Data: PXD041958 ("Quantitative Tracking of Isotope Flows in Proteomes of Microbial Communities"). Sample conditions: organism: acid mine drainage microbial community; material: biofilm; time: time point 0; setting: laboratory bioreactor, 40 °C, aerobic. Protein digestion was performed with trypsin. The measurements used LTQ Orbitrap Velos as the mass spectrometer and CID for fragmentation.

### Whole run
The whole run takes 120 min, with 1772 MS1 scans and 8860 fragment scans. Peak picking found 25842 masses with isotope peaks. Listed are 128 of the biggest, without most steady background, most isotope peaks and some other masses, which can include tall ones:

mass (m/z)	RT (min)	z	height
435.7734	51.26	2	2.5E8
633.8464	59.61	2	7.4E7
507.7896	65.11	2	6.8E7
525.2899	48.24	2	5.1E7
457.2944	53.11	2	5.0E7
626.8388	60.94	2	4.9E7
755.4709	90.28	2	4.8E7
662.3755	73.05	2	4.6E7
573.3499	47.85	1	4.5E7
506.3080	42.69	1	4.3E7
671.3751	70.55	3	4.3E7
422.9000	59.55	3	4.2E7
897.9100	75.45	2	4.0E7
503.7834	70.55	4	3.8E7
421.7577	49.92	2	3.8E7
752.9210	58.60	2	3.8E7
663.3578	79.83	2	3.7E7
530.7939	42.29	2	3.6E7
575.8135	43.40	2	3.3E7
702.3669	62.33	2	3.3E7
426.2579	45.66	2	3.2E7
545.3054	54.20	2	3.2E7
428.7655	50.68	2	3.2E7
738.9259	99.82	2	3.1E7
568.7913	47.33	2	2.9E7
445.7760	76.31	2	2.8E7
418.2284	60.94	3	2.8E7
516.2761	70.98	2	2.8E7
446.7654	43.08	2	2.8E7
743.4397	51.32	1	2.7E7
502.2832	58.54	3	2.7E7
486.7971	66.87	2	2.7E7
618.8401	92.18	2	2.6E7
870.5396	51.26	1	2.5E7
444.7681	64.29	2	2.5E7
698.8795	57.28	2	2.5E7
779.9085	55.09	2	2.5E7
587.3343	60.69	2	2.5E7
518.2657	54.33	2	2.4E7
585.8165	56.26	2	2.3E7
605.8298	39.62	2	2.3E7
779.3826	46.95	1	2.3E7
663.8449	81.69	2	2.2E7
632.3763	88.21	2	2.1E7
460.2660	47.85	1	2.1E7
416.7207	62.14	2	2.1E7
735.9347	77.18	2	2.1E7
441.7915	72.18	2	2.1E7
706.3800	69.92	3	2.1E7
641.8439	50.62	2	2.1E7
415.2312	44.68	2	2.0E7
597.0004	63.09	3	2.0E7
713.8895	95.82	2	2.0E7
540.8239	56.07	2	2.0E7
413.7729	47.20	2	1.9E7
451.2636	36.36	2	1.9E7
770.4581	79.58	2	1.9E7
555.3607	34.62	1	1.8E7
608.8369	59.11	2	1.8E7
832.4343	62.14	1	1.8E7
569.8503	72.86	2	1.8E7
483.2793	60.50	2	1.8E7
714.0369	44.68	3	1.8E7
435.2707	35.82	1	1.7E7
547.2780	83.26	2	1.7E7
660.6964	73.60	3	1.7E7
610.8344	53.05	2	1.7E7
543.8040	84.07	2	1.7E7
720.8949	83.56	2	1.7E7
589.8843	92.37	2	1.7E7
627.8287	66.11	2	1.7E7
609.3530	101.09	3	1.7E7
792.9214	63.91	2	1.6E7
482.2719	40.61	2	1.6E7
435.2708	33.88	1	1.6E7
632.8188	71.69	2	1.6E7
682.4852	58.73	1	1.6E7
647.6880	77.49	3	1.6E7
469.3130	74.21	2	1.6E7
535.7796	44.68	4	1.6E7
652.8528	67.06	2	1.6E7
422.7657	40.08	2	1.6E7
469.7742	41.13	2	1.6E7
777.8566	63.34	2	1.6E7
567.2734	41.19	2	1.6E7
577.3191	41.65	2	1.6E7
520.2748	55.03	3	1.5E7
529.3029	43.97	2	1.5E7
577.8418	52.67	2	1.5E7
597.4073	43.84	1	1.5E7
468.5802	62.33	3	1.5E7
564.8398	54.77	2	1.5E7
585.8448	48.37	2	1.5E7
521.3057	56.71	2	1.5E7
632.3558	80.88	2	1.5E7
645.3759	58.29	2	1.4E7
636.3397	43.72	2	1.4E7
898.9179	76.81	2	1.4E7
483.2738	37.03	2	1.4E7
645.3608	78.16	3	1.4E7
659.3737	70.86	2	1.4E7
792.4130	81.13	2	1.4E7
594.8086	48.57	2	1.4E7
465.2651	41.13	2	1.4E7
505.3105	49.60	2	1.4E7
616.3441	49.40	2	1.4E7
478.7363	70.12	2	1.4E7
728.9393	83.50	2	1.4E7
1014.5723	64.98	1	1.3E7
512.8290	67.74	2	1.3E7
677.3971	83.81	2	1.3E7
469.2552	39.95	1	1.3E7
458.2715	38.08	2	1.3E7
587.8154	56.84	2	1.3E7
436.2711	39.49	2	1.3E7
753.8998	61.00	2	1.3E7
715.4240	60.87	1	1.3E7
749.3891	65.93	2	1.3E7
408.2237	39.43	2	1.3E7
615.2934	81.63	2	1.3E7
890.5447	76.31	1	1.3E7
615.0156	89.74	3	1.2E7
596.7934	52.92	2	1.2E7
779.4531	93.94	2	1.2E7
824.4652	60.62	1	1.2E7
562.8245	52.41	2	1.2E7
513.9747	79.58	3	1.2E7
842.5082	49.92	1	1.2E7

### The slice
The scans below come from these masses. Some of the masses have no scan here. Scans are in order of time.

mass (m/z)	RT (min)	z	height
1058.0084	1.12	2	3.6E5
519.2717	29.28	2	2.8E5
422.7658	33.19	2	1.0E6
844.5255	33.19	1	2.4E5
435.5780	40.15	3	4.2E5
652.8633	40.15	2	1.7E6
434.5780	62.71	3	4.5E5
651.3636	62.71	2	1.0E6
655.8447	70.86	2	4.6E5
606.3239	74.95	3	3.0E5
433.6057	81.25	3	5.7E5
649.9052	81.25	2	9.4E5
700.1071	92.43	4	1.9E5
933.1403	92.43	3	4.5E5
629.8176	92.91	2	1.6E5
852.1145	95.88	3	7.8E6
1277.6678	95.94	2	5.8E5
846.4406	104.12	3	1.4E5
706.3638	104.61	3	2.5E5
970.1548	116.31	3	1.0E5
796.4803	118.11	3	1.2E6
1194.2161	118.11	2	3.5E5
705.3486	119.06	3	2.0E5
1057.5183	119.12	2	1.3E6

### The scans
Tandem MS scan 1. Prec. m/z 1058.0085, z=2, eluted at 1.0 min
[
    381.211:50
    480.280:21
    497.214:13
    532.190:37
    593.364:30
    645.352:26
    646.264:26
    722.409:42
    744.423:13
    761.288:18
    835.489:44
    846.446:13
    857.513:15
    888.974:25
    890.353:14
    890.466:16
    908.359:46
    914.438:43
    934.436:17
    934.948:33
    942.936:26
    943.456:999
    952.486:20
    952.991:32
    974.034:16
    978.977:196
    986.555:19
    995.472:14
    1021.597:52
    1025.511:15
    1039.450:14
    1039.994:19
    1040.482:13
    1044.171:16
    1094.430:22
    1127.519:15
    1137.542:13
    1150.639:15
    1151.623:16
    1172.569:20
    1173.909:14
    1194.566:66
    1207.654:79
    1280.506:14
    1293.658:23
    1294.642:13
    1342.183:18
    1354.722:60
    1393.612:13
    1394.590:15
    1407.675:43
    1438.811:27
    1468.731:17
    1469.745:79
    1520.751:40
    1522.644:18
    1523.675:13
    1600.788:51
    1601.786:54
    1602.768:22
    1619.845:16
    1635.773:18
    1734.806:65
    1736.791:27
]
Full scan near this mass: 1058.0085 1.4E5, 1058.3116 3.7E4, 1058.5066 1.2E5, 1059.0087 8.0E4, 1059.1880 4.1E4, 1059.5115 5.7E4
Candidates, best first:
* SAAPGMMDFGESVLQ(deam)LVSFK, almost certain
Marked peaks:
[
    381.211:50 <y(3)+>
    480.280:21 <y(4)+>
    497.214:13 <b(6)-H2O+>
    532.190:37 <int(PGMMD)>
    593.364:30 <y(5)+>
    645.352:26 <unassigned>
    646.264:26 <b(7)+>
    722.409:42 <y(6)+>
    744.423:13 <unassigned>
    761.288:18 <b(8)+>
    835.489:44 <y(7)+>
    846.446:13 <unassigned>
    857.513:15 <unassigned>
    888.974:25 <unassigned>
    890.353:14 <b(9)-H2O+>
    890.466:16 <unassigned>
    908.359:46 <b(9)+>
    914.438:43 <unassigned>
    934.436:17 <y(17)-H2O++>
    934.948:33 <y(17)-NH3++>
    942.936:26 <unassigned>
    943.456:999 <y(17)++>
    952.486:20 <unassigned>
    952.991:32 <unassigned>
    974.034:16 <unassigned>
    978.977:196 <y(18)++>
    986.555:19 <unassigned>
    995.472:14 <unassigned>
    1021.597:52 <y(9)+>
    1025.511:15 <unassigned>
    1039.450:14 <unassigned>
    1039.994:19 <unassigned>
    1040.482:13 <unassigned>
    1044.171:16 <unassigned>
    1094.430:22 <b(11)+>
    1127.519:15 <unassigned>
    1137.542:13 <unassigned>
    1150.639:15 <y(10)+>
    1151.623:16 <unassigned>
    1172.569:20 <unassigned>
    1173.909:14 <unassigned>
    1194.566:66 <unassigned>
    1207.654:79 <y(11)+>
    1280.506:14 <unassigned>
    1293.658:23 <unassigned>
    1294.642:13 <unassigned>
    1342.183:18 <unassigned>
    1354.722:60 <y(12)+>
    1393.612:13 <b(14)+>
    1394.590:15 <unassigned>
    1407.675:43 <unassigned>
    1438.811:27 <unassigned>
    1468.731:17 <unassigned>
    1469.745:79 <y(13)+>
    1520.751:40 <unassigned>
    1522.644:18 <b(15)+>
    1523.675:13 <unassigned>
    1600.788:51 <y(14)+>
    1601.786:54 <y(14)+ isotope>
    1602.768:22 <unassigned>
    1619.845:16 <unassigned>
    1635.773:18 <unassigned>
    1734.806:65 <b(17)+>
    1736.791:27 <unassigned>
]

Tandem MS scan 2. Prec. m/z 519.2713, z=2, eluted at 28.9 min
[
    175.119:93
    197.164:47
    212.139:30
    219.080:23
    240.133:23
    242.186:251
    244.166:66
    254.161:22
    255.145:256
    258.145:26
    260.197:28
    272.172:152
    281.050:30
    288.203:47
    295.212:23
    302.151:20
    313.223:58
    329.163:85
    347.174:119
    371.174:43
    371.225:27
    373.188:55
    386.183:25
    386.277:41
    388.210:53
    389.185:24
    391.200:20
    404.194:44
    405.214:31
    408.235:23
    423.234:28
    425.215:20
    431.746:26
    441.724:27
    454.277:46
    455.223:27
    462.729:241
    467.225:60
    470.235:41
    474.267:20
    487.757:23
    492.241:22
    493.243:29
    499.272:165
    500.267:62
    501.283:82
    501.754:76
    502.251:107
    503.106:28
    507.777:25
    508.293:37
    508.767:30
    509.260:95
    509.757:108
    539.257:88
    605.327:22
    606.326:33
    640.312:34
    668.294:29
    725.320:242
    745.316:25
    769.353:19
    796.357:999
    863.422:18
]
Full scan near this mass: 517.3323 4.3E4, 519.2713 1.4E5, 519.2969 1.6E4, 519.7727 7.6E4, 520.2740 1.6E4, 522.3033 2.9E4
Candidates, best first:
* LKAGENSYR, almost certain
Marked peaks:
[
    175.119:93 <y(1)+>
    197.164:47 <unassigned>
    212.139:30 <unassigned>
    219.080:23 <unassigned>
    240.133:23 <unassigned>
    242.186:251 <b(2)+>
    244.166:66 <unassigned>
    254.161:22 <unassigned>
    255.145:256 <unassigned>
    258.145:26 <unassigned>
    260.197:28 <unassigned>
    272.172:152 <unassigned>
    281.050:30 <unassigned>
    288.203:47 <unassigned>
    295.212:23 <b(3)-H2O+>
    302.151:20 <unassigned>
    313.223:58 <b(3)+>
    329.163:85 <unassigned>
    347.174:119 <unassigned>
    371.174:43 <unassigned>
    371.225:27 <unassigned>
    373.188:55 <unassigned>
    386.183:25 <unassigned>
    386.277:41 <unassigned>
    388.210:53 <unassigned>
    389.185:24 <unassigned>
    391.200:20 <unassigned>
    404.194:44 <unassigned>
    405.214:31 <unassigned>
    408.235:23 <unassigned>
    423.234:28 <unassigned>
    425.215:20 <y(3)+>
    431.746:26 <unassigned>
    441.724:27 <unassigned>
    454.277:46 <unassigned>
    455.223:27 <unassigned>
    462.729:241 <y(8)++>
    467.225:60 <unassigned>
    470.235:41 <unassigned>
    474.267:20 <unassigned>
    487.757:23 <unassigned>
    492.241:22 <unassigned>
    493.243:29 <unassigned>
    499.272:165 <unassigned>
    500.267:62 <unassigned>
    501.283:82 <unassigned>
    501.754:76 <unassigned>
    502.251:107 <unassigned>
    503.106:28 <unassigned>
    507.777:25 <unassigned>
    508.293:37 <unassigned>
    508.767:30 <unassigned>
    509.260:95 <unassigned>
    509.757:108 <unassigned>
    539.257:88 <y(4)+>
    605.327:22 <unassigned>
    606.326:33 <unassigned>
    640.312:34 <unassigned>
    668.294:29 <y(5)+>
    725.320:242 <y(6)+>
    745.316:25 <unassigned>
    769.353:19 <unassigned>
    796.357:999 <y(7)+>
    863.422:18 <b(8)+>
]

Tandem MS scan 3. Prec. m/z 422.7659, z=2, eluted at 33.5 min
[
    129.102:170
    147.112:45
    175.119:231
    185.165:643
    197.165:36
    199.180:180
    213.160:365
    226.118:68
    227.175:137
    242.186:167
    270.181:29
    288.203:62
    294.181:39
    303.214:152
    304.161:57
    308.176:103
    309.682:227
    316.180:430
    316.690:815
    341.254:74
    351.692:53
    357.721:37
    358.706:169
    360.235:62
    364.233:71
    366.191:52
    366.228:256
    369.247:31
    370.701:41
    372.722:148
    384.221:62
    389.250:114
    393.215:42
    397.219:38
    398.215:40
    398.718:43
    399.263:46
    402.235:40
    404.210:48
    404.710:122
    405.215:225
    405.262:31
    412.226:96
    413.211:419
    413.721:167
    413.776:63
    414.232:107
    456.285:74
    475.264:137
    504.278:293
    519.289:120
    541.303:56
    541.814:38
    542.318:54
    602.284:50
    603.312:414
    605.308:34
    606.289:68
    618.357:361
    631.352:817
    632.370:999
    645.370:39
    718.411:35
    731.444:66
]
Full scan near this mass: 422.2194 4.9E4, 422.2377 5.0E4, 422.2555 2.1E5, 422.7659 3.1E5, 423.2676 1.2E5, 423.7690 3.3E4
Candidates, best first:
* IVKN(deam)TLR, almost certain
Marked peaks:
[
    129.102:170 <unassigned>
    147.112:45 <unassigned>
    175.119:231 <y(1)+>
    185.165:643 <a(2)+>
    197.165:36 <unassigned>
    199.180:180 <unassigned>
    213.160:365 <b(2)+>
    226.118:68 <unassigned>
    227.175:137 <unassigned>
    242.186:167 <unassigned>
    270.181:29 <unassigned>
    288.203:62 <y(2)+>
    294.181:39 <unassigned>
    303.214:152 <unassigned>
    304.161:57 <unassigned>
    308.176:103 <y(5)-NH3++>
    309.682:227 <unassigned>
    316.180:430 <unassigned>
    316.690:815 <y(5)++>
    341.254:74 <b(3)+>
    351.692:53 <unassigned>
    357.721:37 <unassigned>
    358.706:169 <unassigned>
    360.235:62 <unassigned>
    364.233:71 <unassigned>
    366.191:52 <unassigned>
    366.228:256 <y(6)++>
    369.247:31 <unassigned>
    370.701:41 <unassigned>
    372.722:148 <unassigned>
    384.221:62 <unassigned>
    389.250:114 <y(3)+>
    393.215:42 <unassigned>
    397.219:38 <unassigned>
    398.215:40 <unassigned>
    398.718:43 <unassigned>
    399.263:46 <unassigned>
    402.235:40 <unassigned>
    404.210:48 <unassigned>
    404.710:122 <unassigned>
    405.215:225 <unassigned>
    405.262:31 <unassigned>
    412.226:96 <unassigned>
    413.211:419 <unassigned>
    413.721:167 <unassigned>
    413.776:63 <unassigned>
    414.232:107 <unassigned>
    456.285:74 <b(4)+>
    475.264:137 <unassigned>
    504.278:293 <y(4)+>
    519.289:120 <unassigned>
    541.303:56 <unassigned>
    541.814:38 <unassigned>
    542.318:54 <unassigned>
    602.284:50 <unassigned>
    603.312:414 <unassigned>
    605.308:34 <unassigned>
    606.289:68 <unassigned>
    618.357:361 <unassigned>
    631.352:817 <unassigned>
    632.370:999 <y(5)+>
    645.370:39 <unassigned>
    718.411:35 <unassigned>
    731.444:66 <y(6)+>
]

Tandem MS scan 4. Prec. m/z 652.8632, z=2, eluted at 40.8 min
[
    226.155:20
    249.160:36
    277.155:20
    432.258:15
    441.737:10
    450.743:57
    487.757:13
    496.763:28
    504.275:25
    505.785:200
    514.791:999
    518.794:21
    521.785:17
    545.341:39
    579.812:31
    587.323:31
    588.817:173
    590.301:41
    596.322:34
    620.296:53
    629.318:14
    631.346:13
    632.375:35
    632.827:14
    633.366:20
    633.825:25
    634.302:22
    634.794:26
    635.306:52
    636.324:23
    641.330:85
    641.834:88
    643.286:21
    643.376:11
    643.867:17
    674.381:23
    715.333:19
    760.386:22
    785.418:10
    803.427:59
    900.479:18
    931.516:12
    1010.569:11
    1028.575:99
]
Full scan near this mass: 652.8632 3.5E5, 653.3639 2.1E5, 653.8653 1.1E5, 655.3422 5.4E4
Candidates, best first:
* LYPKEELREK, almost certain
Marked peaks:
[
    226.155:20 <int(PK)>
    249.160:36 <a(2)+>
    277.155:20 <b(2)+>
    432.258:15 <y(3)+>
    441.737:10 <unassigned>
    450.743:57 <unassigned>
    487.757:13 <unassigned>
    496.763:28 <unassigned>
    504.275:25 <unassigned>
    505.785:200 <y(8)-H2O++>
    514.791:999 <y(8)++>
    518.794:21 <unassigned>
    521.785:17 <unassigned>
    545.341:39 <y(4)+>
    579.812:31 <b(9)++>
    587.323:31 <y(9)-H2O++>
    588.817:173 <unassigned>
    590.301:41 <unassigned>
    596.322:34 <y(9)++>
    620.296:53 <unassigned>
    629.318:14 <unassigned>
    631.346:13 <b(5)+>
    632.375:35 <unassigned>
    632.827:14 <unassigned>
    633.366:20 <unassigned>
    633.825:25 <unassigned>
    634.302:22 <unassigned>
    634.794:26 <unassigned>
    635.306:52 <unassigned>
    636.324:23 <unassigned>
    641.330:85 <unassigned>
    641.834:88 <unassigned>
    643.286:21 <unassigned>
    643.376:11 <unassigned>
    643.867:17 <unassigned>
    674.381:23 <y(5)+>
    715.333:19 <unassigned>
    760.386:22 <b(6)+>
    785.418:10 <y(6)-H2O+>
    803.427:59 <y(6)+>
    900.479:18 <unassigned>
    931.516:12 <y(7)+>
    1010.569:11 <y(8)-H2O+>
    1028.575:99 <y(8)+>
]

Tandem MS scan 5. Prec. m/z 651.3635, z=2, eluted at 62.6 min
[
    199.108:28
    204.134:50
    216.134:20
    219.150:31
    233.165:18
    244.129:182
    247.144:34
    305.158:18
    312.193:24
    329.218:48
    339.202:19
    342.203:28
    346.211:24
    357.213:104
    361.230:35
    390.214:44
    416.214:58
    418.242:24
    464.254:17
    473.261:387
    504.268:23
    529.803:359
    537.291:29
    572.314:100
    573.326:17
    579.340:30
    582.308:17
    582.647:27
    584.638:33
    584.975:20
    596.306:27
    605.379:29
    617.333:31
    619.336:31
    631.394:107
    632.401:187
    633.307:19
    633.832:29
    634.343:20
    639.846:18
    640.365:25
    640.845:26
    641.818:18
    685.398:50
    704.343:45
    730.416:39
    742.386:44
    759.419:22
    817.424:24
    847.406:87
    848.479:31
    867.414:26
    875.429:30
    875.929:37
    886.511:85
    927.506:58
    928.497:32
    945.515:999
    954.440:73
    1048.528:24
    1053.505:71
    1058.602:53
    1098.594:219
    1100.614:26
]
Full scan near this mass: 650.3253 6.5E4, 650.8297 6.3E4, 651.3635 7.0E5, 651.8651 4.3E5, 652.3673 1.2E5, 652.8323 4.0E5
Candidates, best first:
* SGVLPYLRPDGK, almost certain
Marked peaks:
[
    199.108:28 <unassigned>
    204.134:50 <y(2)+>
    216.134:20 <a(3)+>
    219.150:31 <unassigned>
    233.165:18 <unassigned>
    244.129:182 <b(3)+>
    247.144:34 <unassigned>
    305.158:18 <unassigned>
    312.193:24 <unassigned>
    329.218:48 <a(4)+>
    339.202:19 <b(4)-H2O+>
    342.203:28 <unassigned>
    346.211:24 <unassigned>
    357.213:104 <b(4)+>
    361.230:35 <unassigned>
    390.214:44 <unassigned>
    416.214:58 <y(4)+>
    418.242:24 <unassigned>
    464.254:17 <y(8)-H2O++>
    473.261:387 <y(8)++>
    504.268:23 <unassigned>
    529.803:359 <y(9)++>
    537.291:29 <unassigned>
    572.314:100 <y(5)+>
    573.326:17 <unassigned>
    579.340:30 <y(10)++>
    582.308:17 <unassigned>
    582.647:27 <unassigned>
    584.638:33 <unassigned>
    584.975:20 <unassigned>
    596.306:27 <unassigned>
    605.379:29 <unassigned>
    617.333:31 <b(6)+>
    619.336:31 <unassigned>
    631.394:107 <unassigned>
    632.401:187 <unassigned>
    633.307:19 <unassigned>
    633.832:29 <unassigned>
    634.343:20 <unassigned>
    639.846:18 <unassigned>
    640.365:25 <unassigned>
    640.845:26 <unassigned>
    641.818:18 <unassigned>
    685.398:50 <y(6)+>
    704.343:45 <unassigned>
    730.416:39 <b(7)+>
    742.386:44 <int(PYLRPD)>
    759.419:22 <unassigned>
    817.424:24 <unassigned>
    847.406:87 <unassigned>
    848.479:31 <unassigned>
    867.414:26 <unassigned>
    875.429:30 <unassigned>
    875.929:37 <unassigned>
    886.511:85 <b(8)+>
    927.506:58 <y(8)-H2O+>
    928.497:32 <y(8)-NH3+>
    945.515:999 <y(8)+>
    954.440:73 <unassigned>
    1048.528:24 <unassigned>
    1053.505:71 <unassigned>
    1058.602:53 <y(9)+>
    1098.594:219 <b(10)+>
    1100.614:26 <unassigned>
]

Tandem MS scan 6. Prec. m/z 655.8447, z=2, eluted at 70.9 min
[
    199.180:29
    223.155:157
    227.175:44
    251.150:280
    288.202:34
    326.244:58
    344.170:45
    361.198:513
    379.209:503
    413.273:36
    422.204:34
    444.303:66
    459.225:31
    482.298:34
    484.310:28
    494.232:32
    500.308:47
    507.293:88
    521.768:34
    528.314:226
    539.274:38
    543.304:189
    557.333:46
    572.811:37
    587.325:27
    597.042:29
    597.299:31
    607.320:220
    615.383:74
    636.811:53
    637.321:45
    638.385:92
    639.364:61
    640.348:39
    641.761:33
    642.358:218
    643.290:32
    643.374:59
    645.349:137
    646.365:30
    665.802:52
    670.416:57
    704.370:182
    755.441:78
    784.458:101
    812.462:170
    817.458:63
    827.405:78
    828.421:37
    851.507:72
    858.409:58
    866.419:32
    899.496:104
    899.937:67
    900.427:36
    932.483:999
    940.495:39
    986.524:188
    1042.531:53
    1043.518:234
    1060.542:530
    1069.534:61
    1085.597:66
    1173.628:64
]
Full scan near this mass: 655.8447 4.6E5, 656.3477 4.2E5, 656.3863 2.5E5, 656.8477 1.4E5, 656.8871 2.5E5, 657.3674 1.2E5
Candidates, best first:
* HIQPIDLDFGR, almost certain
Marked peaks:
[
    199.180:29 <unassigned>
    223.155:157 <a(2)+>
    227.175:44 <unassigned>
    251.150:280 <b(2)+>
    288.202:34 <unassigned>
    326.244:58 <unassigned>
    344.170:45 <unassigned>
    361.198:513 <b(3)-H2O+>
    379.209:503 <b(3)+>
    413.273:36 <unassigned>
    422.204:34 <unassigned>
    444.303:66 <unassigned>
    459.225:31 <unassigned>
    482.298:34 <unassigned>
    484.310:28 <unassigned>
    494.232:32 <y(4)+>
    500.308:47 <unassigned>
    507.293:88 <unassigned>
    521.768:34 <y(9)-H2O++>
    528.314:226 <unassigned>
    539.274:38 <unassigned>
    543.304:189 <unassigned>
    557.333:46 <unassigned>
    572.811:37 <unassigned>
    587.325:27 <unassigned>
    597.042:29 <unassigned>
    597.299:31 <unassigned>
    607.320:220 <y(5)+>
    615.383:74 <unassigned>
    636.811:53 <unassigned>
    637.321:45 <unassigned>
    638.385:92 <unassigned>
    639.364:61 <unassigned>
    640.348:39 <unassigned>
    641.761:33 <unassigned>
    642.358:218 <unassigned>
    643.290:32 <unassigned>
    643.374:59 <unassigned>
    645.349:137 <unassigned>
    646.365:30 <unassigned>
    665.802:52 <unassigned>
    670.416:57 <unassigned>
    704.370:182 <b(6)+>
    755.441:78 <unassigned>
    784.458:101 <unassigned>
    812.462:170 <unassigned>
    817.458:63 <b(7)+>
    827.405:78 <unassigned>
    828.421:37 <unassigned>
    851.507:72 <unassigned>
    858.409:58 <unassigned>
    866.419:32 <unassigned>
    899.496:104 <unassigned>
    899.937:67 <unassigned>
    900.427:36 <unassigned>
    932.483:999 <b(8)+>
    940.495:39 <unassigned>
    986.524:188 <unassigned>
    1042.531:53 <y(9)-H2O+>
    1043.518:234 <y(9)-NH3+>
    1060.542:530 <y(9)+>
    1069.534:61 <unassigned>
    1085.597:66 <unassigned>
    1173.628:64 <y(10)+>
]

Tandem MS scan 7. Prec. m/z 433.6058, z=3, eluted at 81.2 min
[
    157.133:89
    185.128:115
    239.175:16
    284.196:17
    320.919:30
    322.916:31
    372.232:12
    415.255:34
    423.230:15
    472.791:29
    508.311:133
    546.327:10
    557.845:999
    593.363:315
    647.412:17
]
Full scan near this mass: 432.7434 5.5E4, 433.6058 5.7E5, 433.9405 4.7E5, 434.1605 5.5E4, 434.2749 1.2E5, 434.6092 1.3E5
Candidates, best first:
* LAVASIINELKK, highly likely
Marked peaks:
[
    157.133:89 <a(2)+>
    185.128:115 <b(2)+>
    239.175:16 <unassigned>
    284.196:17 <b(3)+>
    320.919:30 <unassigned>
    322.916:31 <unassigned>
    372.232:12 <y(10)+++>
    415.255:34 <unassigned>
    423.230:15 <unassigned>
    472.791:29 <y(8)++>
    508.311:133 <y(9)++>
    546.327:10 <unassigned>
    557.845:999 <y(10)++>
    593.363:315 <y(11)++>
    647.412:17 <unassigned>
]

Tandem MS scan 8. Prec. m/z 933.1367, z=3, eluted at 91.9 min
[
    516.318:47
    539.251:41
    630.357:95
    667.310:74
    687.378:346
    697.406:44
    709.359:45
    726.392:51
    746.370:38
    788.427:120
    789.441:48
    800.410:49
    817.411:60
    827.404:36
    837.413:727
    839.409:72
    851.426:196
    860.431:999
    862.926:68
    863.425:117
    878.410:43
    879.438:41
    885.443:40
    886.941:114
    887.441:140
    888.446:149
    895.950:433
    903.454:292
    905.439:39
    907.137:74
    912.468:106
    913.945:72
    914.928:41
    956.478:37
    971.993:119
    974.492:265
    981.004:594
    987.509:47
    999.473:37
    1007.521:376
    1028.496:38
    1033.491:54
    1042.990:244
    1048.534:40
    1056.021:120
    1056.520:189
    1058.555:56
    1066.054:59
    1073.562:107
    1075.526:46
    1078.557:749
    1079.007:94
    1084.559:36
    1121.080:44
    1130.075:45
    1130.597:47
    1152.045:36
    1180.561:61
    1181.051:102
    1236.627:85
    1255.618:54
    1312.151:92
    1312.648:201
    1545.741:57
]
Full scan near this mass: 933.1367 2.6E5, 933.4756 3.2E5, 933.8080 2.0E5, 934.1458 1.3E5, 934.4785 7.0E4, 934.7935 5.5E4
Candidates, best first:
* FEYVQGIVAAPDGTLYVADTGNDLIR, almost certain
Marked peaks:
[
    516.318:47 <y(4)+>
    539.251:41 <b(4)+>
    630.357:95 <y(5)+>
    667.310:74 <b(5)+>
    687.378:346 <y(6)+>
    697.406:44 <unassigned>
    709.359:45 <unassigned>
    726.392:51 <unassigned>
    746.370:38 <unassigned>
    788.427:120 <y(7)+>
    789.441:48 <unassigned>
    800.410:49 <unassigned>
    817.411:60 <unassigned>
    827.404:36 <unassigned>
    837.413:727 <b(7)+>
    839.409:72 <unassigned>
    851.426:196 <y(16)-H2O++>
    860.431:999 <y(16)++>
    862.926:68 <unassigned>
    863.425:117 <unassigned>
    878.410:43 <unassigned>
    879.438:41 <unassigned>
    885.443:40 <y(8)-H2O+>
    886.941:114 <y(17)-H2O++>
    887.441:140 <y(17)-NH3++>
    888.446:149 <unassigned>
    895.950:433 <y(17)++>
    903.454:292 <y(8)+>
    905.439:39 <unassigned>
    907.137:74 <unassigned>
    912.468:106 <unassigned>
    913.945:72 <unassigned>
    914.928:41 <unassigned>
    956.478:37 <y(9)-H2O+>
    971.993:119 <y(19)-H2O++>
    974.492:265 <y(9)+>
    981.004:594 <y(19)++>
    987.509:47 <unassigned>
    999.473:37 <unassigned>
    1007.521:376 <b(9)+>
    1028.496:38 <unassigned>
    1033.491:54 <unassigned>
    1042.990:244 <unassigned>
    1048.534:40 <unassigned>
    1056.021:120 <unassigned>
    1056.520:189 <unassigned>
    1058.555:56 <unassigned>
    1066.054:59 <y(21)++>
    1073.562:107 <y(10)+>
    1075.526:46 <unassigned>
    1078.557:749 <b(10)+>
    1079.007:94 <unassigned>
    1084.559:36 <unassigned>
    1121.080:44 <y(22)-H2O++>
    1130.075:45 <unassigned>
    1130.597:47 <unassigned>
    1152.045:36 <unassigned>
    1180.561:61 <unassigned>
    1181.051:102 <unassigned>
    1236.627:85 <y(11)+>
    1255.618:54 <unassigned>
    1312.151:92 <unassigned>
    1312.648:201 <unassigned>
    1545.741:57 <unassigned>
]

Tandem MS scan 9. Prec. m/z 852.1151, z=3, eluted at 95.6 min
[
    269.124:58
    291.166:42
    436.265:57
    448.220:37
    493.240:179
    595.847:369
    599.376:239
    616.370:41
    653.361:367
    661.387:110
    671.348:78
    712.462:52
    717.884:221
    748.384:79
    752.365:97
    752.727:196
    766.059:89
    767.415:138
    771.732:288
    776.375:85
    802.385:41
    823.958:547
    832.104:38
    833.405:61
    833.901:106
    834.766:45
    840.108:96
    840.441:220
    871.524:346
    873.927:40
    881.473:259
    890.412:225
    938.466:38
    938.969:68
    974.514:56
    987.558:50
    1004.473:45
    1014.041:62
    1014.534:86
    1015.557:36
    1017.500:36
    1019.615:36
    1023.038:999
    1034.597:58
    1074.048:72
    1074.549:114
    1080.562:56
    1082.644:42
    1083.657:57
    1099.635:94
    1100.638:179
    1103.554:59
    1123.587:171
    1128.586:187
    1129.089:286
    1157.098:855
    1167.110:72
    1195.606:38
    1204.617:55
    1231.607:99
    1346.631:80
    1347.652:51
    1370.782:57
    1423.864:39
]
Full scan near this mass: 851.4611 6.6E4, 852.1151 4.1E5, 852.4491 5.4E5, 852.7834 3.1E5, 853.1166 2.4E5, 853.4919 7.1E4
Candidates, best first:
* QLGPNPWDLVEDRYPIGTIVSGK, almost certain
Marked peaks:
[
    269.124:58 <int(GPN)>
    291.166:42 <y(3)+>
    436.265:57 <y(9)++>
    448.220:37 <unassigned>
    493.240:179 <b(5)-NH3+>
    595.847:369 <y(11)++>
    599.376:239 <unassigned>
    616.370:41 <unassigned>
    653.361:367 <y(12)++>
    661.387:110 <y(7)+>
    671.348:78 <unassigned>
    712.462:52 <unassigned>
    717.884:221 <y(13)++>
    748.384:79 <unassigned>
    752.365:97 <b(13)-NH3++>
    752.727:196 <y(20)+++>
    766.059:89 <unassigned>
    767.415:138 <y(14)++>
    771.732:288 <y(21)+++>
    776.375:85 <b(7)-NH3+>
    802.385:41 <unassigned>
    823.958:547 <y(15)++>
    832.104:38 <unassigned>
    833.405:61 <b(14)-H2O++>
    833.901:106 <b(14)-NH3++>
    834.766:45 <unassigned>
    840.108:96 <unassigned>
    840.441:220 <unassigned>
    871.524:346 <y(9)+>
    873.927:40 <unassigned>
    881.473:259 <y(16)++>
    890.412:225 <b(8)-H2O+>
    938.466:38 <b(16)-H2O++>
    938.969:68 <b(16)-NH3++>
    974.514:56 <y(17)++>
    987.558:50 <unassigned>
    1004.473:45 <unassigned>
    1014.041:62 <y(18)-H2O++>
    1014.534:86 <y(18)-NH3++>
    1015.557:36 <unassigned>
    1017.500:36 <b(18)-H2O++>
    1019.615:36 <unassigned>
    1023.038:999 <y(18)++>
    1034.597:58 <y(10)+>
    1074.048:72 <b(19)-H2O++>
    1074.549:114 <b(19)-NH3++>
    1080.562:56 <unassigned>
    1082.644:42 <unassigned>
    1083.657:57 <unassigned>
    1099.635:94 <unassigned>
    1100.638:179 <unassigned>
    1103.554:59 <b(10)-NH3+>
    1123.587:171 <b(20)-H2O++>
    1128.586:187 <y(20)++>
    1129.089:286 <y(20)++ isotope>
    1157.098:855 <y(21)++>
    1167.110:72 <b(21)-H2O++>
    1195.606:38 <b(22)-H2O++>
    1204.617:55 <b(22)++>
    1231.607:99 <b(11)-H2O+>
    1346.631:80 <b(12)-H2O+>
    1347.652:51 <unassigned>
    1370.782:57 <unassigned>
    1423.864:39 <unassigned>
]

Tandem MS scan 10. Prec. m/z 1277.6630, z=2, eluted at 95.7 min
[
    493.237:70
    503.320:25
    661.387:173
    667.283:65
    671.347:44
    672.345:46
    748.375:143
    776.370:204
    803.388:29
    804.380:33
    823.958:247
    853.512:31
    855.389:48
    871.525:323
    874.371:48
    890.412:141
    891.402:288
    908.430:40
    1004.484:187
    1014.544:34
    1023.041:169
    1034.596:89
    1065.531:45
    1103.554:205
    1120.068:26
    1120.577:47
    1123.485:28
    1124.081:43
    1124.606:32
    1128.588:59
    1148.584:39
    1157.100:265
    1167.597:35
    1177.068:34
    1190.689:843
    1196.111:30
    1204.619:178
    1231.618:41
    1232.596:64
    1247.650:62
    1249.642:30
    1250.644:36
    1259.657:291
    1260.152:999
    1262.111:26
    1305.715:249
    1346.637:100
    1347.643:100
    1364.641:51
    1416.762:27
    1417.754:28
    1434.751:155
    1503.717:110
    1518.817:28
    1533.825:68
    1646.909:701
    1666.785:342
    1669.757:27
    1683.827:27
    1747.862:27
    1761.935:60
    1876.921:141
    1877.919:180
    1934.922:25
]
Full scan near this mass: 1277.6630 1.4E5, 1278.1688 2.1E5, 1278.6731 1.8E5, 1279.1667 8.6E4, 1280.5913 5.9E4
Same neutral mass as scan 9, at another charge and at about the same time. The peaks in common include scan 9's b(22)++, y(7)+, y(9)+, y(10)+, y(15)++, y(18)++, y(20)++ and y(21)++.
Candidates, best first:
* QLGPNPWDLVEDRYPIGTIVSGK, almost certain
Marked peaks:
[
    493.237:70 <b(5)-NH3+>
    503.320:25 <y(5)+>
    661.387:173 <y(7)+>
    667.283:65 <unassigned>
    671.347:44 <unassigned>
    672.345:46 <unassigned>
    748.375:143 <unassigned>
    776.370:204 <b(7)-NH3+>
    803.388:29 <unassigned>
    804.380:33 <unassigned>
    823.958:247 <y(15)++>
    853.512:31 <y(9)-H2O+>
    855.389:48 <unassigned>
    871.525:323 <y(9)+>
    874.371:48 <unassigned>
    890.412:141 <b(8)-H2O+>
    891.402:288 <b(8)-NH3+>
    908.430:40 <b(8)+>
    1004.484:187 <b(9)-NH3+>
    1014.544:34 <unassigned>
    1023.041:169 <y(18)++>
    1034.596:89 <y(10)+>
    1065.531:45 <unassigned>
    1103.554:205 <b(10)-NH3+>
    1120.068:26 <y(20)-NH3++>
    1120.577:47 <b(10)+>
    1123.485:28 <unassigned>
    1124.081:43 <b(20)-NH3++>
    1124.606:32 <unassigned>
    1128.588:59 <y(20)++>
    1148.584:39 <y(21)-NH3++>
    1157.100:265 <y(21)++>
    1167.597:35 <b(21)-NH3++>
    1177.068:34 <unassigned>
    1190.689:843 <y(11)+>
    1196.111:30 <b(22)-NH3++>
    1204.619:178 <b(22)++>
    1231.618:41 <b(11)-H2O+>
    1232.596:64 <b(11)-NH3+>
    1247.650:62 <unassigned>
    1249.642:30 <unassigned>
    1250.644:36 <unassigned>
    1259.657:291 <unassigned>
    1260.152:999 <unassigned>
    1262.111:26 <unassigned>
    1305.715:249 <y(12)+>
    1346.637:100 <b(12)-H2O+>
    1347.643:100 <b(12)-H2O+ isotope>
    1364.641:51 <b(12)+>
    1416.762:27 <y(13)-H2O+>
    1417.754:28 <y(13)-H2O+ isotope>
    1434.751:155 <y(13)+>
    1503.717:110 <b(13)-NH3+>
    1518.817:28 <unassigned>
    1533.825:68 <y(14)+>
    1646.909:701 <y(15)+>
    1666.785:342 <b(14)-NH3+>
    1669.757:27 <unassigned>
    1683.827:27 <b(14)+>
    1747.862:27 <unassigned>
    1761.935:60 <y(16)+>
    1876.921:141 <b(16)-NH3+>
    1877.919:180 <b(16)-NH3+ isotope>
    1934.922:25 <unassigned>
]

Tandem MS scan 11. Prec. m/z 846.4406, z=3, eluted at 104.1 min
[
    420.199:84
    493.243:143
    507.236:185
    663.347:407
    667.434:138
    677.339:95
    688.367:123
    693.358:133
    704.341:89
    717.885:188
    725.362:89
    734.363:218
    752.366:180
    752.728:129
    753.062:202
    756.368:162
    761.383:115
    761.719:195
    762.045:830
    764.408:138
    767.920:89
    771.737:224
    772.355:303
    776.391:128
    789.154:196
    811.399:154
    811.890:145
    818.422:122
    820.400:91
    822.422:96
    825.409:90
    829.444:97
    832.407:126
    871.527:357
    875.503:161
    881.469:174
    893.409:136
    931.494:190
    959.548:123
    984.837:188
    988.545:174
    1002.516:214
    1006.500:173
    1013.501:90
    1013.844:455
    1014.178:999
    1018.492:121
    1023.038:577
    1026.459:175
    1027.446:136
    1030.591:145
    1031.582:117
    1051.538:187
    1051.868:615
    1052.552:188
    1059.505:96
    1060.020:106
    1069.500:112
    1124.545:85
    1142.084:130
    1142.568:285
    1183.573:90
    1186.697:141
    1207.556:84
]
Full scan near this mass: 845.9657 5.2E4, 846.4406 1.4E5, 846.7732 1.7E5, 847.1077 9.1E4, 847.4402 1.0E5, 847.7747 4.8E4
Relative to scan 9, this peptide measures about 17.02 Da lighter. Recurring here: that scan's y(9)+, y(13)++, y(16)++, y(18)++, y(20)+++ and y(21)+++.
Candidates, best first:
* (pyro)-QLGPNPWDLVEDRYPIGTIVSGK, about even
Marked peaks:
[
    420.199:84 <unassigned>
    493.243:143 <b(5)+>
    507.236:185 <unassigned>
    663.347:407 <unassigned>
    667.434:138 <unassigned>
    677.339:95 <unassigned>
    688.367:123 <unassigned>
    693.358:133 <unassigned>
    704.341:89 <unassigned>
    717.885:188 <y(13)++>
    725.362:89 <unassigned>
    734.363:218 <unassigned>
    752.366:180 <b(13)++>
    752.728:129 <y(20)+++>
    753.062:202 <y(20)+++ isotope>
    756.368:162 <unassigned>
    761.383:115 <unassigned>
    761.719:195 <unassigned>
    762.045:830 <unassigned>
    764.408:138 <unassigned>
    767.920:89 <unassigned>
    771.737:224 <y(21)+++>
    772.355:303 <unassigned>
    776.391:128 <unassigned>
    789.154:196 <unassigned>
    811.399:154 <unassigned>
    811.890:145 <unassigned>
    818.422:122 <unassigned>
    820.400:91 <unassigned>
    822.422:96 <unassigned>
    825.409:90 <unassigned>
    829.444:97 <unassigned>
    832.407:126 <unassigned>
    871.527:357 <y(9)+>
    875.503:161 <unassigned>
    881.469:174 <y(16)++>
    893.409:136 <unassigned>
    931.494:190 <unassigned>
    959.548:123 <unassigned>
    984.837:188 <unassigned>
    988.545:174 <unassigned>
    1002.516:214 <unassigned>
    1006.500:173 <unassigned>
    1013.501:90 <unassigned>
    1013.844:455 <unassigned>
    1014.178:999 <unassigned>
    1018.492:121 <unassigned>
    1023.038:577 <y(18)++>
    1026.459:175 <unassigned>
    1027.446:136 <unassigned>
    1030.591:145 <unassigned>
    1031.582:117 <unassigned>
    1051.538:187 <unassigned>
    1051.868:615 <unassigned>
    1052.552:188 <unassigned>
    1059.505:96 <unassigned>
    1060.020:106 <unassigned>
    1069.500:112 <unassigned>
    1124.545:85 <unassigned>
    1142.084:130 <unassigned>
    1142.568:285 <unassigned>
    1183.573:90 <unassigned>
    1186.697:141 <unassigned>
    1207.556:84 <unassigned>
]

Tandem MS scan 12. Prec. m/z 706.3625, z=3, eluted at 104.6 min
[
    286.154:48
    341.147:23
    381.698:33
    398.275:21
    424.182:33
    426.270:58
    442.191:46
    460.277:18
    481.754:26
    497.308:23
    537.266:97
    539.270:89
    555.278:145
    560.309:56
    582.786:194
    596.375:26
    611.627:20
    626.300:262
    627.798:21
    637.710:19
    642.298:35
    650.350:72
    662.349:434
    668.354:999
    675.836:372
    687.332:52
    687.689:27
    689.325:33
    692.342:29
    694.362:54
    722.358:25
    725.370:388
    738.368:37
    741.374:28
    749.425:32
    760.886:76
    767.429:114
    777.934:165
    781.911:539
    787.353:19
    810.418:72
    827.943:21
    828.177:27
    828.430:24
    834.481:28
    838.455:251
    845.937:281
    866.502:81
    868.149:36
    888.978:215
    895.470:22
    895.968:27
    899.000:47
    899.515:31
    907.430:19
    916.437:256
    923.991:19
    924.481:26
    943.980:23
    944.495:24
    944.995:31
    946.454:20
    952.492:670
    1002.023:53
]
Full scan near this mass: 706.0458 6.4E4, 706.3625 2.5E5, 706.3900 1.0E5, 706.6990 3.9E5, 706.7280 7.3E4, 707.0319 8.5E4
Candidates, best first:
* GGPETLLVVSSDLSHYLSSR, highly likely
Marked peaks:
[
    286.154:48 <unassigned>
    341.147:23 <b(4)+>
    381.698:33 <y(6)++>
    398.275:21 <unassigned>
    424.182:33 <b(5)-H2O+>
    426.270:58 <unassigned>
    442.191:46 <b(5)+>
    460.277:18 <unassigned>
    481.754:26 <y(8)++>
    497.308:23 <unassigned>
    537.266:97 <b(6)-H2O+>
    539.270:89 <y(9)++>
    555.278:145 <b(6)+>
    560.309:56 <unassigned>
    582.786:194 <y(10)++>
    596.375:26 <unassigned>
    611.627:20 <unassigned>
    626.300:262 <y(11)++>
    627.798:21 <unassigned>
    637.710:19 <unassigned>
    642.298:35 <unassigned>
    650.350:72 <b(7)-H2O+>
    662.349:434 <unassigned>
    668.354:999 <b(7)+>
    675.836:372 <y(12)++>
    687.332:52 <unassigned>
    687.689:27 <unassigned>
    689.325:33 <unassigned>
    692.342:29 <unassigned>
    694.362:54 <unassigned>
    722.358:25 <unassigned>
    725.370:388 <y(13)++>
    738.368:37 <unassigned>
    741.374:28 <unassigned>
    749.425:32 <b(8)-H2O+>
    760.886:76 <unassigned>
    767.429:114 <b(8)+>
    777.934:165 <unassigned>
    781.911:539 <y(14)++>
    787.353:19 <unassigned>
    810.418:72 <unassigned>
    827.943:21 <unassigned>
    828.177:27 <unassigned>
    828.430:24 <unassigned>
    834.481:28 <unassigned>
    838.455:251 <y(15)++>
    845.937:281 <unassigned>
    866.502:81 <b(9)+>
    868.149:36 <unassigned>
    888.978:215 <y(16)++>
    895.470:22 <unassigned>
    895.968:27 <unassigned>
    899.000:47 <unassigned>
    899.515:31 <unassigned>
    907.430:19 <unassigned>
    916.437:256 <unassigned>
    923.991:19 <unassigned>
    924.481:26 <unassigned>
    943.980:23 <unassigned>
    944.495:24 <y(8)-H2O+>
    944.995:31 <y(17)-NH3++>
    946.454:20 <unassigned>
    952.492:670 <unassigned>
    1002.023:53 <y(18)++>
]

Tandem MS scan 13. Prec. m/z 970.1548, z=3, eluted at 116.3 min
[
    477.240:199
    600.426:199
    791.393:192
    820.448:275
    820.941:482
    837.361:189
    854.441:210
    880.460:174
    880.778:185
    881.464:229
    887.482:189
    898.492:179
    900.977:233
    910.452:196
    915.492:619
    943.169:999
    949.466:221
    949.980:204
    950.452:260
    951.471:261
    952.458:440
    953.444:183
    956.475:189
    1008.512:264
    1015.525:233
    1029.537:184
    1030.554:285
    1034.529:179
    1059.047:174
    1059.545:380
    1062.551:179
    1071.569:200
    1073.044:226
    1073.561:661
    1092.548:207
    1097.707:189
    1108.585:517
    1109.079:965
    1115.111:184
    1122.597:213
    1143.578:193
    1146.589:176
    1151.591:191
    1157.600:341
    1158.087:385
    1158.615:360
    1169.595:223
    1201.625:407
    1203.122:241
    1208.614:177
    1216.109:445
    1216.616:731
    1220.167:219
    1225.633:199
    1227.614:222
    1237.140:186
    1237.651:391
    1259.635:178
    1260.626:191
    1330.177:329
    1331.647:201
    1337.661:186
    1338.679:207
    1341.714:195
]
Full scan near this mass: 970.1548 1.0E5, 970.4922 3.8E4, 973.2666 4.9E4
Candidates, best first: unidentified

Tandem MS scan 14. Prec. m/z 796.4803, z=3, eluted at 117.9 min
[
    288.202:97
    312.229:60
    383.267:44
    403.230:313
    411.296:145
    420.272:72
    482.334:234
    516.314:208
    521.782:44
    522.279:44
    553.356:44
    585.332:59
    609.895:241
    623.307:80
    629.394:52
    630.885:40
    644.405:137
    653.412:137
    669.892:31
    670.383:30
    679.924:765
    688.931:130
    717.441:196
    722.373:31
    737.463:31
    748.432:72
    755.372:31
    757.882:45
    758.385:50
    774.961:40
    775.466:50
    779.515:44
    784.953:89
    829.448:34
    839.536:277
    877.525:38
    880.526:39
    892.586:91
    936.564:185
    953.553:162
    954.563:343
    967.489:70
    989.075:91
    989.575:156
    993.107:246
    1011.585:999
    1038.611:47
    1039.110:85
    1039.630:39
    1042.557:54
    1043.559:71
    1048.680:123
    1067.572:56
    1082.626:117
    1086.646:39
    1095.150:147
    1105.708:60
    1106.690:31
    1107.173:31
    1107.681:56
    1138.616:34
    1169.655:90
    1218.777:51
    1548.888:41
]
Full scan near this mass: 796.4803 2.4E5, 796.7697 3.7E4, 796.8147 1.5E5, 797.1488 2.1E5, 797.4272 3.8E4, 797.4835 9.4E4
Candidates, best first:
* VVLVAPSLLGVGLSAGDPLLIDLR, almost certain
Marked peaks:
[
    288.202:97 <y(2)+>
    312.229:60 <b(3)+>
    383.267:44 <int(VLVA)>
    403.230:313 <y(3)+>
    411.296:145 <b(4)+>
    420.272:72 <y(7)++>
    482.334:234 <b(5)+>
    516.314:208 <y(4)+>
    521.782:44 <unassigned>
    522.279:44 <unassigned>
    553.356:44 <unassigned>
    585.332:59 <y(11)++>
    609.895:241 <unassigned>
    623.307:80 <unassigned>
    629.394:52 <y(5)+>
    630.885:40 <unassigned>
    644.405:137 <unassigned>
    653.412:137 <unassigned>
    669.892:31 <unassigned>
    670.383:30 <y(13)++>
    679.924:765 <unassigned>
    688.931:130 <unassigned>
    717.441:196 <unassigned>
    722.373:31 <unassigned>
    737.463:31 <unassigned>
    748.432:72 <y(15)++>
    755.372:31 <unassigned>
    757.882:45 <unassigned>
    758.385:50 <unassigned>
    774.961:40 <unassigned>
    775.466:50 <unassigned>
    779.515:44 <unassigned>
    784.953:89 <unassigned>
    829.448:34 <unassigned>
    839.536:277 <y(7)+>
    877.525:38 <unassigned>
    880.526:39 <unassigned>
    892.586:91 <b(9)+>
    936.564:185 <unassigned>
    953.553:162 <y(19)++>
    954.563:343 <y(8)+>
    967.489:70 <unassigned>
    989.075:91 <y(20)++>
    989.575:156 <y(20)++ isotope>
    993.107:246 <unassigned>
    1011.585:999 <y(9)+>
    1038.611:47 <y(21)++>
    1039.110:85 <y(21)++ isotope>
    1039.630:39 <unassigned>
    1042.557:54 <unassigned>
    1043.559:71 <unassigned>
    1048.680:123 <b(11)+>
    1067.572:56 <unassigned>
    1082.626:117 <y(10)+>
    1086.646:39 <y(22)-NH3++>
    1095.150:147 <y(22)++>
    1105.708:60 <b(12)+>
    1106.690:31 <unassigned>
    1107.173:31 <unassigned>
    1107.681:56 <unassigned>
    1138.616:34 <unassigned>
    1169.655:90 <y(11)+>
    1218.777:51 <b(13)+>
    1548.888:41 <b(17)+>
]

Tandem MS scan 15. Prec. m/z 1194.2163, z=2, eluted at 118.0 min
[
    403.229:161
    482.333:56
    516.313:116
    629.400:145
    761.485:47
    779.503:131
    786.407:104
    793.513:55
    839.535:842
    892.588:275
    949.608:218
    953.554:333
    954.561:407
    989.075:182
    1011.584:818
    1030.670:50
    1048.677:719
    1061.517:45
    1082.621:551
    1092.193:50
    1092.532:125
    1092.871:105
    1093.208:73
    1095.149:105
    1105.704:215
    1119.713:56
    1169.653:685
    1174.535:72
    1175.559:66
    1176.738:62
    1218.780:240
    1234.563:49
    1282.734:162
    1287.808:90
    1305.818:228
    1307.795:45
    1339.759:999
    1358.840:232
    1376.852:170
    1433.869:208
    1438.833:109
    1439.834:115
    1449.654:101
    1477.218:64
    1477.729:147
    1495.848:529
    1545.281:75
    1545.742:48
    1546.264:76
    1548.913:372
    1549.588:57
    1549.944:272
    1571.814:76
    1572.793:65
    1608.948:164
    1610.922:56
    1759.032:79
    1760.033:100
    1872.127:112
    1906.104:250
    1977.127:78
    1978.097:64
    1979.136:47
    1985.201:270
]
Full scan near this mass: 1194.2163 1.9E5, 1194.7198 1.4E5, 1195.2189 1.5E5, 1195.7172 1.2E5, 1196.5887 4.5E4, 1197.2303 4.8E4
Same neutral mass as scan 14, in a different charge state and at about the same time. Shared peaks include that scan's y(7)+, y(8)+, y(9)+, y(10)+, y(11)+, y(19)++, y(20)++ and y(22)++.
Candidates, best first:
* VVLVAPSLLGVGLSAGDPLLIDLR, almost certain
Marked peaks:
[
    403.229:161 <y(3)+>
    482.333:56 <b(5)+>
    516.313:116 <y(4)+>
    629.400:145 <y(5)+>
    761.485:47 <b(8)-H2O+>
    779.503:131 <b(8)+>
    786.407:104 <unassigned>
    793.513:55 <unassigned>
    839.535:842 <y(7)+>
    892.588:275 <b(9)+>
    949.608:218 <b(10)+>
    953.554:333 <y(19)++>
    954.561:407 <y(8)+>
    989.075:182 <y(20)++>
    1011.584:818 <y(9)+>
    1030.670:50 <b(11)-H2O+>
    1048.677:719 <b(11)+>
    1061.517:45 <unassigned>
    1082.621:551 <y(10)+>
    1092.193:50 <unassigned>
    1092.532:125 <unassigned>
    1092.871:105 <unassigned>
    1093.208:73 <unassigned>
    1095.149:105 <y(22)++>
    1105.704:215 <b(12)+>
    1119.713:56 <unassigned>
    1169.653:685 <y(11)+>
    1174.535:72 <unassigned>
    1175.559:66 <unassigned>
    1176.738:62 <unassigned>
    1218.780:240 <b(13)+>
    1234.563:49 <unassigned>
    1282.734:162 <y(12)+>
    1287.808:90 <b(14)-H2O+>
    1305.818:228 <b(14)+>
    1307.795:45 <unassigned>
    1339.759:999 <y(13)+>
    1358.840:232 <b(15)-H2O+>
    1376.852:170 <b(15)+>
    1433.869:208 <b(16)+>
    1438.833:109 <y(14)+>
    1439.834:115 <y(14)+ isotope>
    1449.654:101 <unassigned>
    1477.218:64 <unassigned>
    1477.729:147 <unassigned>
    1495.848:529 <y(15)+>
    1545.281:75 <unassigned>
    1545.742:48 <unassigned>
    1546.264:76 <unassigned>
    1548.913:372 <b(17)+>
    1549.588:57 <unassigned>
    1549.944:272 <unassigned>
    1571.814:76 <unassigned>
    1572.793:65 <unassigned>
    1608.948:164 <y(16)+>
    1610.922:56 <unassigned>
    1759.032:79 <b(19)+>
    1760.033:100 <b(19)+ isotope>
    1872.127:112 <b(20)+>
    1906.104:250 <y(19)+>
    1977.127:78 <y(20)+>
    1978.097:64 <unassigned>
    1979.136:47 <unassigned>
    1985.201:270 <b(21)+>
]

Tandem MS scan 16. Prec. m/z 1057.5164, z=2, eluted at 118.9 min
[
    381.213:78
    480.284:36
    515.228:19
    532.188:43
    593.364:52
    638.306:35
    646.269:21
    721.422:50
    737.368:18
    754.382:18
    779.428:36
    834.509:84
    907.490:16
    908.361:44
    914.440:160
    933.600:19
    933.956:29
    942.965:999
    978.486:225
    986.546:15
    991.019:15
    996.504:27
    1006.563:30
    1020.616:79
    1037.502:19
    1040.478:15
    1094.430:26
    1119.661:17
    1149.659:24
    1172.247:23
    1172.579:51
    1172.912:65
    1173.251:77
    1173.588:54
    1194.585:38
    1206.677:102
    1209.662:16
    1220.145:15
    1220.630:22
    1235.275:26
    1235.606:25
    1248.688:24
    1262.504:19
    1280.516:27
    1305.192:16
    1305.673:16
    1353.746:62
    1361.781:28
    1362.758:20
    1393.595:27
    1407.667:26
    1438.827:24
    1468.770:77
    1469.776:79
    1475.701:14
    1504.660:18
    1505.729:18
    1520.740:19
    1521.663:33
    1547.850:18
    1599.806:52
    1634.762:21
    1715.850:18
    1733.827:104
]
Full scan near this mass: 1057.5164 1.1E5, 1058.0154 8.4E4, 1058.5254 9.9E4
Compared with scan 1, the neutral mass is about 0.98 Da lighter. The peaks in common include scan 1's b(7)+, b(9)+, b(11)+, b(14)+, y(3)+, y(4)+ and y(5)+. Moved by the same mass: scan 1's b(15)+ to 1521.663, b(17)+ to 1733.827, y(6)+ to 721.422, y(7)+ to 834.509, y(9)+ to 1020.616.
Candidates, best first:
* SAAPGMMDFGESVLQLVSFK, almost certain
Marked peaks:
[
    381.213:78 <y(3)+>
    480.284:36 <y(4)+>
    515.228:19 <b(6)+>
    532.188:43 <int(PGMMD)>
    593.364:52 <y(5)+>
    638.306:35 <unassigned>
    646.269:21 <b(7)+>
    721.422:50 <y(6)+>
    737.368:18 <unassigned>
    754.382:18 <unassigned>
    779.428:36 <unassigned>
    834.509:84 <y(7)+>
    907.490:16 <unassigned>
    908.361:44 <b(9)+>
    914.440:160 <unassigned>
    933.600:19 <unassigned>
    933.956:29 <y(17)-H2O++>
    942.965:999 <y(17)++>
    978.486:225 <y(18)++>
    986.546:15 <unassigned>
    991.019:15 <unassigned>
    996.504:27 <unassigned>
    1006.563:30 <unassigned>
    1020.616:79 <y(9)+>
    1037.502:19 <unassigned>
    1040.478:15 <unassigned>
    1094.430:26 <b(11)+>
    1119.661:17 <unassigned>
    1149.659:24 <y(10)+>
    1172.247:23 <unassigned>
    1172.579:51 <unassigned>
    1172.912:65 <unassigned>
    1173.251:77 <unassigned>
    1173.588:54 <unassigned>
    1194.585:38 <unassigned>
    1206.677:102 <y(11)+>
    1209.662:16 <unassigned>
    1220.145:15 <unassigned>
    1220.630:22 <unassigned>
    1235.275:26 <unassigned>
    1235.606:25 <unassigned>
    1248.688:24 <unassigned>
    1262.504:19 <b(13)-H2O+>
    1280.516:27 <b(13)+>
    1305.192:16 <unassigned>
    1305.673:16 <unassigned>
    1353.746:62 <y(12)+>
    1361.781:28 <unassigned>
    1362.758:20 <unassigned>
    1393.595:27 <b(14)+>
    1407.667:26 <unassigned>
    1438.827:24 <unassigned>
    1468.770:77 <y(13)+>
    1469.776:79 <y(13)+ isotope>
    1475.701:14 <unassigned>
    1504.660:18 <b(15)-NH3+>
    1505.729:18 <unassigned>
    1520.740:19 <unassigned>
    1521.663:33 <b(15)+>
    1547.850:18 <unassigned>
    1599.806:52 <y(14)+>
    1634.762:21 <b(16)+>
    1715.850:18 <unassigned>
    1733.827:104 <b(17)+>
]

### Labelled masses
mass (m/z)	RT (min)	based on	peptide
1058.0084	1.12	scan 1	SAAPGMMDFGESVLQ(deam)LVSFK
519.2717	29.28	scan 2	LKAGENSYR
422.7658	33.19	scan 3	IVKN(deam)TLR
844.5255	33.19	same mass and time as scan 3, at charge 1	IVKN(deam)TLR
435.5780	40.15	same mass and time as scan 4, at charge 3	LYPKEELREK
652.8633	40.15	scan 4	LYPKEELREK
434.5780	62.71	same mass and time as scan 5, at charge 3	SGVLPYLRPDGK
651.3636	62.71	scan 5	SGVLPYLRPDGK
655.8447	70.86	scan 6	HIQPIDLDFGR
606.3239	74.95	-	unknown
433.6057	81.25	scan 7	LAVASIINELKK
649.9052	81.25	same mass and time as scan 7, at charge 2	LAVASIINELKK
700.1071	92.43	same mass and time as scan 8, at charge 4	FEYVQGIVAAPDGTLYVADTGNDLIR
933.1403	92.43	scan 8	FEYVQGIVAAPDGTLYVADTGNDLIR
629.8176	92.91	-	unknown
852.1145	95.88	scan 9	QLGPNPWDLVEDRYPIGTIVSGK
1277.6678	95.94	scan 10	QLGPNPWDLVEDRYPIGTIVSGK
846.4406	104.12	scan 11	(pyro)-QLGPNPWDLVEDRYPIGTIVSGK (uncertain)
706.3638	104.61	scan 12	GGPETLLVVSSDLSHYLSSR
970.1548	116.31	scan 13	unknown
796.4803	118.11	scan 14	VVLVAPSLLGVGLSAGDPLLIDLR
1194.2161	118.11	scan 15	VVLVAPSLLGVGLSAGDPLLIDLR
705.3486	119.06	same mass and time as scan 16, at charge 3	SAAPGMMDFGESVLQLVSFK
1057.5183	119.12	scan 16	SAAPGMMDFGESVLQLVSFK